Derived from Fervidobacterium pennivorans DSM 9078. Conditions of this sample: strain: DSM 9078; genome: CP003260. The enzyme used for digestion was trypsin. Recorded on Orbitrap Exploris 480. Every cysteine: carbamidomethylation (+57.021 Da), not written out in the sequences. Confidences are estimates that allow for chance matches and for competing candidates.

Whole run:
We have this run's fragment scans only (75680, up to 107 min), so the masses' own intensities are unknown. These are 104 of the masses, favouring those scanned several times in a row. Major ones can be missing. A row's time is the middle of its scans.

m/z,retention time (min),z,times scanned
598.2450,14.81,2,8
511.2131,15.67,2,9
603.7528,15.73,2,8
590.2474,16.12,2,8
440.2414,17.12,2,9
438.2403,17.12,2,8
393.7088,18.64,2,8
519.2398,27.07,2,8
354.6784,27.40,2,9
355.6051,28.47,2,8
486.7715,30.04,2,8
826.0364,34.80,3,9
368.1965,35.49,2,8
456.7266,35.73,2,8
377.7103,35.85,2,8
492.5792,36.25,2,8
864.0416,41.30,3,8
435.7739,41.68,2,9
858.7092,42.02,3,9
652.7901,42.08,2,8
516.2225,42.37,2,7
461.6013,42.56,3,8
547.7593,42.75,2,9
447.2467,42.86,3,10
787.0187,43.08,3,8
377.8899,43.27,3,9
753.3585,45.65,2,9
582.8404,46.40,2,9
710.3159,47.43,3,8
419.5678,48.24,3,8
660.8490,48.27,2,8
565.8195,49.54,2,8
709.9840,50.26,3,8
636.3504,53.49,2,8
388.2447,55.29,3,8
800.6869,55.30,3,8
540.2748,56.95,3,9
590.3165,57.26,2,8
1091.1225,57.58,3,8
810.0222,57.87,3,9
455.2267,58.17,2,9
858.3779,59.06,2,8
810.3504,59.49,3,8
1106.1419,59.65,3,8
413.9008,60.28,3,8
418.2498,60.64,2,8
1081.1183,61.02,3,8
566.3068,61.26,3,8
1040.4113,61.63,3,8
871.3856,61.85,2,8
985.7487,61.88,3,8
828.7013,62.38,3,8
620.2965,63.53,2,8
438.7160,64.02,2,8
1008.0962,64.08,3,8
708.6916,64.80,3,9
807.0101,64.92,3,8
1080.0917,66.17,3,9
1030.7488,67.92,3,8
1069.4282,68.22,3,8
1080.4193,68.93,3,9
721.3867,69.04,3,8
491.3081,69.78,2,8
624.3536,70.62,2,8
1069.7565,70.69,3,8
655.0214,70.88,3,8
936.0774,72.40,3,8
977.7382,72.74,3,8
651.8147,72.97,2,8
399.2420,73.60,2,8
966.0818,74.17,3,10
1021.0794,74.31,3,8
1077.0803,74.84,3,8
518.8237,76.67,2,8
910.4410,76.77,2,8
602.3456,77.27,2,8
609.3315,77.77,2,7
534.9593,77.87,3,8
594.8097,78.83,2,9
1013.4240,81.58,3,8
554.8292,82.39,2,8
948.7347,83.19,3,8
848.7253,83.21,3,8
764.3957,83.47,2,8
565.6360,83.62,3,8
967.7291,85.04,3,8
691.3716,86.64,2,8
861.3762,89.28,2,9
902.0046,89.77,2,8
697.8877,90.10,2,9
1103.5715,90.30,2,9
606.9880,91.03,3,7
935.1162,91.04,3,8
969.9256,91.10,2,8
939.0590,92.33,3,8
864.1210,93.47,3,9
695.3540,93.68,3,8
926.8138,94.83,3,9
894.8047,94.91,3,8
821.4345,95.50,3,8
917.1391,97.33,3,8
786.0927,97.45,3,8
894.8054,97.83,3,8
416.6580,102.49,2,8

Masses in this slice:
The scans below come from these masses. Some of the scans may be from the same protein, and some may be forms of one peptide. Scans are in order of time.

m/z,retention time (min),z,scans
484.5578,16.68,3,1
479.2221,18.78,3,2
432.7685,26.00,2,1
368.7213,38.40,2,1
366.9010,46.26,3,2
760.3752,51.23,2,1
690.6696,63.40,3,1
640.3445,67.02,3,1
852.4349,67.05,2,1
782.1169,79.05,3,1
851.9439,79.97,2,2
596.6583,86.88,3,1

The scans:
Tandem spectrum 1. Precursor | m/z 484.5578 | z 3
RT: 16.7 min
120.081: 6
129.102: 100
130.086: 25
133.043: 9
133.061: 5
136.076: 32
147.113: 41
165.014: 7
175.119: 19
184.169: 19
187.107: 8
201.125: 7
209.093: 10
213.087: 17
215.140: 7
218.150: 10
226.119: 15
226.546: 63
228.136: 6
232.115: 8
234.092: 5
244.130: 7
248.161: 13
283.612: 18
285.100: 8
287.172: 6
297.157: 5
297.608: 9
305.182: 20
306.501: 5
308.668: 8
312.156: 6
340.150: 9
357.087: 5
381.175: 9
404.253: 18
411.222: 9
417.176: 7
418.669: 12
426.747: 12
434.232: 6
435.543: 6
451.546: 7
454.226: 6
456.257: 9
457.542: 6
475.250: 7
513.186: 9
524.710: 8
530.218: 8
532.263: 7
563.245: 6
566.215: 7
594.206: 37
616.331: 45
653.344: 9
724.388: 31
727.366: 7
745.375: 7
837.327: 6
Interpreted peaks: 129.102: y1-H2O, 130.086: y1-NH3, 147.113: y1, 201.125: y2-NH3, 218.150: y2, 285.100: b2, 287.172: y3-H2O, 297.608: b5++, 305.182: y3, 308.668: y6++, 312.156: int(PDV), 404.253: y4, 418.669: b7++, 435.543: y12+++, 524.710: b9++, 566.215: a5, 594.206: b5, 616.331: y6, 727.366: y7-H2O, 745.375: y7
Match: M(+15.99)HGDHIEPDVSAK (0.99)
Source protein: DUF4438 domain-containing protein (Ferpe_0637, H9UB73)

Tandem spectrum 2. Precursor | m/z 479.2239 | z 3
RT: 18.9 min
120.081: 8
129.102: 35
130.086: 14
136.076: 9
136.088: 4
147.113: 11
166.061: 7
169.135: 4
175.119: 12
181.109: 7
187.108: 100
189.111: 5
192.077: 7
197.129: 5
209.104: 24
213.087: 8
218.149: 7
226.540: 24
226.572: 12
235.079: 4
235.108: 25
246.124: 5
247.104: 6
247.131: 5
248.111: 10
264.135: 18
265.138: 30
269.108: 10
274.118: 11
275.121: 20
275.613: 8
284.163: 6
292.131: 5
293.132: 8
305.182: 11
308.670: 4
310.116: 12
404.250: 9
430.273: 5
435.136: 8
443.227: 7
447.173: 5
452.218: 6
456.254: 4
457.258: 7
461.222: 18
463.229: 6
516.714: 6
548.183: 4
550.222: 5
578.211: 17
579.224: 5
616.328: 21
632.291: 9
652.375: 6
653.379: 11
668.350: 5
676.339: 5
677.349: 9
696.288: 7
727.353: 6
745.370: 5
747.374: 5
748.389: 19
Against scan 1, this peptide measures about 16.00 Da lighter. Shared peaks include scan 1's y1, y2, y3, y4, y6, y6++ and y7. Shifted by that mass, divided by the ion's charge: scan 1's b5 to 578.211, b9++ to 516.714.
Interpreted peaks: 129.102: y1-H2O, 130.086: y1-NH3, 147.113: y1, 218.149: y2, 269.108: b2, 305.182: y3, 308.670: y6++, 404.250: y4, 516.714: b9++, 550.222: a5, 578.211: b5, 616.328: y6, 727.353: y7-H2O, 745.370: y7
Match: MHGDHIEPDVSAK (0.99)
Source protein: DUF4438 domain-containing protein (Ferpe_0637, H9UB73)

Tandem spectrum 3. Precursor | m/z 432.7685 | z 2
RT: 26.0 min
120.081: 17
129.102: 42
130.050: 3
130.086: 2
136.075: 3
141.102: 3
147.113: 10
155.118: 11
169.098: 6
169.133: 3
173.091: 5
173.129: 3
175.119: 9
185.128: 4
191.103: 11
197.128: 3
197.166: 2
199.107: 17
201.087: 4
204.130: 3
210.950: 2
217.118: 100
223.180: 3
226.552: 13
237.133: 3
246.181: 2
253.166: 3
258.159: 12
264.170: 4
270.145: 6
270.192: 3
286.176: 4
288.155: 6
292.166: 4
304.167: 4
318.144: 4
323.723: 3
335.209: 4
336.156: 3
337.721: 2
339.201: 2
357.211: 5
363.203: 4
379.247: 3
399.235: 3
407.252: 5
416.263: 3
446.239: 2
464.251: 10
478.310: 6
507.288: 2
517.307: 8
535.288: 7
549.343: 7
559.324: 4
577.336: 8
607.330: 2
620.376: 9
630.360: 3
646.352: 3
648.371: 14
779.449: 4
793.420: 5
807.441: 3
Interpreted peaks: 173.091: y2-H2O, 191.103: y2, 337.721: b6++, 379.247: b3, 478.310: b4
Match: KLHVPVTA (0.30) or anything else (0.70)
Source protein: DUF4438 domain-containing protein (Ferpe_0637, H9UB73), if the peptide is right

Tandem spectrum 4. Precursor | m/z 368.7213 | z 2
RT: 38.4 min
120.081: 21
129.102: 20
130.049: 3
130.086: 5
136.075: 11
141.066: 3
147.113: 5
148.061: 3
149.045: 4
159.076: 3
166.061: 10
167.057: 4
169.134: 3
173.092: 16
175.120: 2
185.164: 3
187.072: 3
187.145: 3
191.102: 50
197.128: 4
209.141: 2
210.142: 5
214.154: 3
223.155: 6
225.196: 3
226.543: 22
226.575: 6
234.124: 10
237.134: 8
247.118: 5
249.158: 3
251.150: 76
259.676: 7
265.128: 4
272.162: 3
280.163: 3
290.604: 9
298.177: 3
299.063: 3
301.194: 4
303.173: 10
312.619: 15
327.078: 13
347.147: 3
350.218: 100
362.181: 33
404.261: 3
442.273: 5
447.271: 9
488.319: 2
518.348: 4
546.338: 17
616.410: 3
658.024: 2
Interpreted peaks: 169.134: int(VP-CO), 173.092: y2-H2O, 191.102: y2, 197.128: int(VP), 209.141: int(HV-CO), 223.155: a2, 237.134: int(HV), 251.150: b2, 272.162: y3-H2O, 280.163: int(PVT-H2O), 298.177: int(PVT), 303.173: y6-H2O++, 350.218: b3, 447.271: b4, 518.348: a5, 546.338: b5
Match: LHVPVTA (0.75) or anything else (0.25)
Source protein: DUF4438 domain-containing protein (Ferpe_0637, H9UB73), if the peptide is right

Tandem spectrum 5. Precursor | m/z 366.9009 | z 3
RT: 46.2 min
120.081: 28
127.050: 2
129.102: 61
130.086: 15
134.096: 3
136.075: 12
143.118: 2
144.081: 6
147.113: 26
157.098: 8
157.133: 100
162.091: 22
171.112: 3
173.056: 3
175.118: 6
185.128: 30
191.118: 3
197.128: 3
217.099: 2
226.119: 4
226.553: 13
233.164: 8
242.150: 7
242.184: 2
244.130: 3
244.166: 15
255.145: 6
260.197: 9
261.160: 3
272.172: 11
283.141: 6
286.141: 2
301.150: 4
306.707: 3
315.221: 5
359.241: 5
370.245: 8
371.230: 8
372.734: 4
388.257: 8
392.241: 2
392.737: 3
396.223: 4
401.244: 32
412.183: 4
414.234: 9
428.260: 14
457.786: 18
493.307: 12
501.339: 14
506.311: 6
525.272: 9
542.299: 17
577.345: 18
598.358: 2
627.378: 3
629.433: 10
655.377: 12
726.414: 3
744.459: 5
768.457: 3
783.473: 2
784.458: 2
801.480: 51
Interpreted peaks: 129.102: y1-H2O, 130.086: y1-NH3, 143.118: int(IG-CO), 147.113: y1, 157.133: a2, 171.112: int(IG), 173.056: int(GD), 185.128: b2, 242.150: int(IQ), 242.184: y2-H2O, 244.130: int(DK), 260.197: y2, 286.141: int(IGD), 301.150: int(GDK), 306.707: y5-NH3++, 315.221: y5++, 370.245: y3-H2O, 371.230: y3-NH3, 372.734: y6++, 388.257: y3, 392.241: y7-H2O++, 401.244: y7++, 414.234: int(IGDK), 457.786: y8++, 493.307: y9++, 501.339: y4, 598.358: b6, 629.433: y5, 744.459: y6, 783.473: y7-H2O, 784.458: y7-NH3, 801.480: y7
Match: LAIGDKIQIK (0.99)
Source protein: DUF4438 domain-containing protein (Ferpe_0637, H9UB73)

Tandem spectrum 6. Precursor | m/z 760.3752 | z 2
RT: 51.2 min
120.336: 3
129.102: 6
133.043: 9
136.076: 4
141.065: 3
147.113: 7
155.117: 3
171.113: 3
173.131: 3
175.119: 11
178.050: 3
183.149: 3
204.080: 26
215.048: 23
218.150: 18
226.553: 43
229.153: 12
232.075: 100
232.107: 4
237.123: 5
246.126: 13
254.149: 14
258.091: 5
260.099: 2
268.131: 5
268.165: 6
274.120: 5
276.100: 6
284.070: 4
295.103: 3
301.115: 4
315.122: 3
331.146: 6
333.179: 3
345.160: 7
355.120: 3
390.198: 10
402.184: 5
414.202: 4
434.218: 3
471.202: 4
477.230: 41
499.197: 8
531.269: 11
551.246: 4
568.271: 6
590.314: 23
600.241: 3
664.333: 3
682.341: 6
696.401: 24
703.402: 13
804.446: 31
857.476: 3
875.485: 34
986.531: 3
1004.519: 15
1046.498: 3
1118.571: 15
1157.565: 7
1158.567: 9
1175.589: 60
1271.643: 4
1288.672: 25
Interpreted peaks: 129.102: y1-H2O, 133.043: immonium C(cam), 147.113: y1, 171.113: int(IG), 204.080: a2, 218.150: y2, 232.075: b2, 246.126: int(CI-CO), 274.120: int(CI), 301.115: int(GNE), 331.146: int(CIG), 333.179: y3, 345.160: b3, 390.198: y4, 402.184: b4, 477.230: y5, 499.197: b5-NH3, 590.314: y6, 703.402: y7, 804.446: y8, 857.476: y9-H2O, 875.485: y9, 1004.519: y10, 1118.571: y11, 1158.567: y12-NH3, 1175.589: y12, 1271.643: y13-NH3, 1288.672: y13
Match: ACIGNEATLISGDAK (0.99)
Source protein: DUF4438 domain-containing protein (Ferpe_0637, H9UB73)

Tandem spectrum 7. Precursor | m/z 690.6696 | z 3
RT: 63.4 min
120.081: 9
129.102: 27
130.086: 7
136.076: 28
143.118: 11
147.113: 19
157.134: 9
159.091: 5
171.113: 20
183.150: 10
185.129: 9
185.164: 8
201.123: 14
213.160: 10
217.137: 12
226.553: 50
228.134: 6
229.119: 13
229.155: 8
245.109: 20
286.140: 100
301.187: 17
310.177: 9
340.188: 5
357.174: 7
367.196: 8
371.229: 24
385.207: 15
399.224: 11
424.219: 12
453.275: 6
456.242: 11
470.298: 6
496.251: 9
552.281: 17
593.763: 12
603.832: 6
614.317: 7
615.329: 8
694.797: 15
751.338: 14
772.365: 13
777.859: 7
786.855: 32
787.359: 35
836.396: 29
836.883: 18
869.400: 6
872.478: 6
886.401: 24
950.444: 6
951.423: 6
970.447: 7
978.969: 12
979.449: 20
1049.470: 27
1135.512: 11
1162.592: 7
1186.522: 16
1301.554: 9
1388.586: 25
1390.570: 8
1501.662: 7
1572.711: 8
Interpreted peaks: 129.102: y1-H2O, 130.086: y1-NH3, 136.076: immonium Y, 143.118: a2, 147.113: y1, 157.134: int(AI-CO), 171.113: b2, 185.129: int(AI), 185.164: int(LV-CO), 201.123: int(IS), 213.160: int(LV), 229.119: int(DL), 286.140: b3, 310.177: y2, 367.196: y3, 371.229: a4, 385.207: int(GDLV), 399.224: b4, 424.219: y4, 552.281: y6, 593.763: y11++, 694.797: y13++, 751.338: y14++, 772.365: y8, 777.859: y15-H2O++, 786.855: y15++, 787.359: y15++ 13C, 836.396: y16++, 886.401: y9, 950.444: y18++, 970.447: y19-NH3++, 978.969: y19++, 1049.470: y10, 1186.522: y11, 1301.554: y12, 1388.586: y13, 1501.662: y14, 1572.711: y15
Match: IGDLVAISDHYNGYGAGGYK (0.99)
Source protein: DUF4438 domain-containing protein (Ferpe_0637, H9UB73)

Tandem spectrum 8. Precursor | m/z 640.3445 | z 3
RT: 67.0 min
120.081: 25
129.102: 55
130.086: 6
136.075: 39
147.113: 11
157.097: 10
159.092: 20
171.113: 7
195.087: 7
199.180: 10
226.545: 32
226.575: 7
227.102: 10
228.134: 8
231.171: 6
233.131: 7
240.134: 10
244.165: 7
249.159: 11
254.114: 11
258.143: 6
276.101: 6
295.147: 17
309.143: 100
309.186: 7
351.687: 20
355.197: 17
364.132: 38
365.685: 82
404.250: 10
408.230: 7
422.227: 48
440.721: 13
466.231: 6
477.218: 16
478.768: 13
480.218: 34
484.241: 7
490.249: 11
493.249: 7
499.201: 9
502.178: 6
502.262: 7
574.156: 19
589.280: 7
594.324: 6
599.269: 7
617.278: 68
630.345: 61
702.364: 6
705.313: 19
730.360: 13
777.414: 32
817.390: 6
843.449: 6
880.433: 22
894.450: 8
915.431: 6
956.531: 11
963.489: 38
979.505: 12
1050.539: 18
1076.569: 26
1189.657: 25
Interpreted peaks: 120.081: immonium F, 129.102: y1-H2O, 130.086: y1-NH3, 147.113: y1, 159.092: immonium W, 171.113: int(GI), 195.087: b2, 227.102: int(PE), 228.134: int(GGI), 258.143: y2-H2O, 309.143: b6++, 355.197: int(PEK), 365.685: b7++, 404.250: y3, 422.227: b8++, 478.768: b9++, 480.218: b5, 484.241: int(PEKE), 502.262: int(FPEK), 589.280: a6, 599.269: b6-H2O, 617.278: b6, 630.345: y5, 702.364: a7, 730.360: b7, 777.414: y6, 843.449: b8, 956.531: b9, 963.489: y7, 1076.569: y8, 1189.657: y9
Match: HGGIDHILIWFPEKEK (0.99)
Source protein: DUF4438 domain-containing protein (Ferpe_0637, H9UB73)

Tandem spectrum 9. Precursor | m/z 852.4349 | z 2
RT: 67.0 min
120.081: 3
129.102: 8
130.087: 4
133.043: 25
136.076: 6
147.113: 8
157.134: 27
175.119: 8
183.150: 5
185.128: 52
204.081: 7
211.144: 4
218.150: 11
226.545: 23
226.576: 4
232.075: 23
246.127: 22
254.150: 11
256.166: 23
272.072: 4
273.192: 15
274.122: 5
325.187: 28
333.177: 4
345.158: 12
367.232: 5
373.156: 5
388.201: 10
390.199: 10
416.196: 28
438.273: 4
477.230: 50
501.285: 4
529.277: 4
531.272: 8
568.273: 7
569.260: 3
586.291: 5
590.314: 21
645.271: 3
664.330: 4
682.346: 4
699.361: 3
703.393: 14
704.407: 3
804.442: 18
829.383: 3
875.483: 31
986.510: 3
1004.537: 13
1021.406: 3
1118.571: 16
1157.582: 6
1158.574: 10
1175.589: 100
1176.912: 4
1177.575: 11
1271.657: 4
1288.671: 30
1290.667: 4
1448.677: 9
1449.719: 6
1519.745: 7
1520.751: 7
Relative to scan 6, this peptide measures about 184.12 Da heavier. Shared peaks include that scan's y6, y7, y8, y9, y10, y11, y12 and y13. Moved by the same mass: that scan's b2 to 416.196 (b4 here), b3 to 529.277 (b5 here), b4 to 586.291 (b6 here).
Interpreted peaks: 129.102: y1-H2O, 130.087: y1-NH3, 133.043: immonium C(cam), 147.113: y1, 157.134: a2, 185.128: b2, 204.081: int(AC-CO), 218.150: y2, 232.075: int(AC), 246.127: int(CI-CO), 256.166: b3, 274.122: int(CI), 333.177: y3, 345.158: int(LAC), 388.201: a4, 390.199: y4, 416.196: b4, 477.230: y5, 501.285: a5, 529.277: b5, 586.291: b6, 590.314: y6, 703.393: y7, 804.442: y8, 829.383: b8, 875.483: y9, 986.510: y10-H2O, 1004.537: y10, 1118.571: y11, 1157.582: y12-H2O, 1158.574: y12-NH3, 1175.589: y12, 1271.657: y13-NH3, 1288.671: y13, 1519.745: y15, 1520.751: y15 13C
Match: ALACIGNEATLISGDAK (0.99)
Source protein: DUF4438 domain-containing protein (Ferpe_0637, H9UB73)

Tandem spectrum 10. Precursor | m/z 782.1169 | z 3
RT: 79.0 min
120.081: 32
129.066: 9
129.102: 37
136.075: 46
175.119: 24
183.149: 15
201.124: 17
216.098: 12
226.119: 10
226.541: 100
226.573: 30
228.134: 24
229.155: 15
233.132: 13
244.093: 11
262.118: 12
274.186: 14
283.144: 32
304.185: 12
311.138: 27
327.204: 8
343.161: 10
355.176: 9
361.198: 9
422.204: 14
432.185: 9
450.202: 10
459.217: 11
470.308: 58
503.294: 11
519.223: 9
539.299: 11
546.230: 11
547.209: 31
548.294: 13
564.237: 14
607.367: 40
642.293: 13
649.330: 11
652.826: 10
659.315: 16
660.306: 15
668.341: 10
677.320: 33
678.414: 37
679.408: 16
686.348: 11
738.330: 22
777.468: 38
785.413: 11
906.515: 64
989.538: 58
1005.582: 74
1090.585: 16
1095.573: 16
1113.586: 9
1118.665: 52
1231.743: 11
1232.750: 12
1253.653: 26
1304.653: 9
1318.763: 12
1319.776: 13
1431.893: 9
Interpreted peaks: 175.119: y1, 216.098: b2, 274.186: y2, 304.185: y5++, 327.204: int(QVV), 343.161: int(DQV), 459.217: b4, 470.308: y4, 503.294: y9++, 548.294: b10-H2O++, 607.367: y5, 668.341: b6-H2O, 686.348: b6, 777.468: y7, 785.413: b7, 906.515: y8, 1005.582: y9, 1095.573: b10-H2O, 1113.586: b10, 1118.665: y10, 1231.743: y11, 1232.750: y11 13C, 1318.763: y12, 1319.776: y12 13C
Match: TNKDQVVQLSILVEVAHPVVR (0.99)
Source protein: DUF4438 domain-containing protein (Ferpe_0637, H9UB73)

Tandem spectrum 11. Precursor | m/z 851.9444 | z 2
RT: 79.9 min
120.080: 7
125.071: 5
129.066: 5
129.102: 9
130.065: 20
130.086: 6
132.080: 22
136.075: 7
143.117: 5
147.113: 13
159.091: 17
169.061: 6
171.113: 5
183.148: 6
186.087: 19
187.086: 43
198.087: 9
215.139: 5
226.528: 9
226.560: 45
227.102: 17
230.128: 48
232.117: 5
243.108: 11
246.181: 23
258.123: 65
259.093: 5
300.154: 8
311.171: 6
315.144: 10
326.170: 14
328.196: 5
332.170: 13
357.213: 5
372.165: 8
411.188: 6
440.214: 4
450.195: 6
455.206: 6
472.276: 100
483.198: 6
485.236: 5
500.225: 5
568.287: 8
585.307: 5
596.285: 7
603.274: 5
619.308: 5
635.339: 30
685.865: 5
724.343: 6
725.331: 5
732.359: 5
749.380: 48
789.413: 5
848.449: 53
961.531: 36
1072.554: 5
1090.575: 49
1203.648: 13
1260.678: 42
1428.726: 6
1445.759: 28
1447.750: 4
Interpreted peaks: 129.102: y1-H2O, 130.086: y1-NH3, 136.075: immonium Y, 143.117: int(GL-CO), 147.113: y1, 159.091: immonium W, 171.113: int(GL), 186.087: int(GQ), 227.102: int(PE), 230.128: a2, 243.108: int(GQG), 246.181: y2, 258.123: b2, 300.154: int(GLE), 315.144: b3, 326.170: int(PEV), 357.213: y3-H2O, 372.165: int(WGQ), 472.276: y4, 483.198: b5-NH3, 500.225: b5, 596.285: b6-NH3, 635.339: y5, 685.865: y12-H2O++, 724.343: b7-H2O, 732.359: y6-NH3, 749.380: y6, 848.449: y7, 961.531: y8, 1090.575: y9, 1260.678: y11, 1428.726: y13-NH3, 1445.759: y13
Match: AWGQGLEIVNYPEVK (0.99)
Source protein: DUF4438 domain-containing protein (Ferpe_0637, H9UB73)

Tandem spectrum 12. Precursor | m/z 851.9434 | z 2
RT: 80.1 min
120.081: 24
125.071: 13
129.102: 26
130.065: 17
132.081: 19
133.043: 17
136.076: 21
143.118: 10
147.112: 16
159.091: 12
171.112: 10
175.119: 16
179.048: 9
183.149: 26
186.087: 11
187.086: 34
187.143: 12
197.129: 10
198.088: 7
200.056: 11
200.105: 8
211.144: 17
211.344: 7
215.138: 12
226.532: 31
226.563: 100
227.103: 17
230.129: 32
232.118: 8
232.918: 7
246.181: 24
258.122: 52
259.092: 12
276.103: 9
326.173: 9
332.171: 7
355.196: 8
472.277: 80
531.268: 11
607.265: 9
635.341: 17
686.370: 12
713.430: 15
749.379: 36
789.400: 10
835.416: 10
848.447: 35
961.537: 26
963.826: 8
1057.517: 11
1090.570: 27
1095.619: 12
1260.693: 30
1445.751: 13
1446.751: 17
The same precursor as scan 11 and at about the same time. The peaks in common include that scan's y4, y5, y6, y7, y8, y9, y11 and y13.
Interpreted peaks: 129.102: y1-H2O, 136.076: immonium Y, 143.118: int(GL-CO), 147.112: y1, 159.091: immonium W, 171.112: int(GL), 186.087: int(GQ), 227.103: int(PE), 230.129: a2, 246.181: y2, 258.122: b2, 472.277: y4, 635.341: y5, 749.379: y6, 848.447: y7, 961.537: y8, 1090.570: y9, 1260.693: y11, 1445.751: y13, 1446.751: y13 13C
Match: AWGQGLEIVNYPEVK (0.99)
Source protein: DUF4438 domain-containing protein (Ferpe_0637, H9UB73)

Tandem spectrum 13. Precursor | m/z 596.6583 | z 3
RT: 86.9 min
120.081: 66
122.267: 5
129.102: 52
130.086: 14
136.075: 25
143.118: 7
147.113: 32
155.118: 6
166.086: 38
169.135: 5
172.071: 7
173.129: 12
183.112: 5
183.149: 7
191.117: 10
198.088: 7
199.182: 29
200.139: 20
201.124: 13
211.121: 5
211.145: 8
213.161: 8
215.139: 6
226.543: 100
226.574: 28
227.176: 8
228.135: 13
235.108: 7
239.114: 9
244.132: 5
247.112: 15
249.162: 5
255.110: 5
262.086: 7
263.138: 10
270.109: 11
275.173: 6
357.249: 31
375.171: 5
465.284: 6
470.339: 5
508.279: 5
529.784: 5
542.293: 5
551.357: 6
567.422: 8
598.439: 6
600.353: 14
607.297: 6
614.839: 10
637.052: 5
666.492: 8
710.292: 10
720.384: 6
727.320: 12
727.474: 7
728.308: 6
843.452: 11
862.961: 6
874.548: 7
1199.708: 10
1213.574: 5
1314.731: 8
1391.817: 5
Interpreted peaks: 120.081: immonium F, 129.102: y1-H2O, 130.086: y1-NH3, 147.113: y1, 183.112: b2-CH4SO, 247.112: b2, 357.249: y3, 375.171: int(M(+15.99)NI), 470.339: y4, 598.439: y5, 600.353: y10++, 727.474: y6, 874.548: y7, 1199.708: y10, 1314.731: y11
Match: VM(+15.99)NIDPDLFEKIPIK (0.99)
Source protein: DUF4438 domain-containing protein (Ferpe_0637, H9UB73)

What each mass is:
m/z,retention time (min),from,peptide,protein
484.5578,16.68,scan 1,M(+15.99)HGDHIEPDVSAK,DUF4438 domain-containing protein (H9UB73)
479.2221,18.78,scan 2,MHGDHIEPDVSAK,DUF4438 domain-containing protein (H9UB73)
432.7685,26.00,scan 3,KLHVPVTA (only a guess),"DUF4438 domain-containing protein (H9UB73), if the peptide is right"
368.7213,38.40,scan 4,LHVPVTA (uncertain),"DUF4438 domain-containing protein (H9UB73), if the peptide is right"
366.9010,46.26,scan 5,LAIGDKIQIK,DUF4438 domain-containing protein (H9UB73)
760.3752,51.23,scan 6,ACIGNEATLISGDAK,DUF4438 domain-containing protein (H9UB73)
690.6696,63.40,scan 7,IGDLVAISDHYNGYGAGGYK,DUF4438 domain-containing protein (H9UB73)
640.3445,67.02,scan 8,HGGIDHILIWFPEKEK,DUF4438 domain-containing protein (H9UB73)
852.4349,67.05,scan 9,ALACIGNEATLISGDAK,DUF4438 domain-containing protein (H9UB73)
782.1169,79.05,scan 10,TNKDQVVQLSILVEVAHPVVR,DUF4438 domain-containing protein (H9UB73)
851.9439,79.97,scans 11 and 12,AWGQGLEIVNYPEVK,DUF4438 domain-containing protein (H9UB73)
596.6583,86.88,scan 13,VM(+15.99)NIDPDLFEKIPIK,DUF4438 domain-containing protein (H9UB73)

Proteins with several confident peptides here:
- Scans 1, 2, 5, 6, 7, 8, 9, 10, 11, 12 and 13: 9 peptides of DUF4438 domain-containing protein (Ferpe_0637, H9UB73). These scans cover residues 15-35, 67-79, 91-107, 117-172 and 225-244 of its 294 residues. Scans 3 and 4 may belong here too.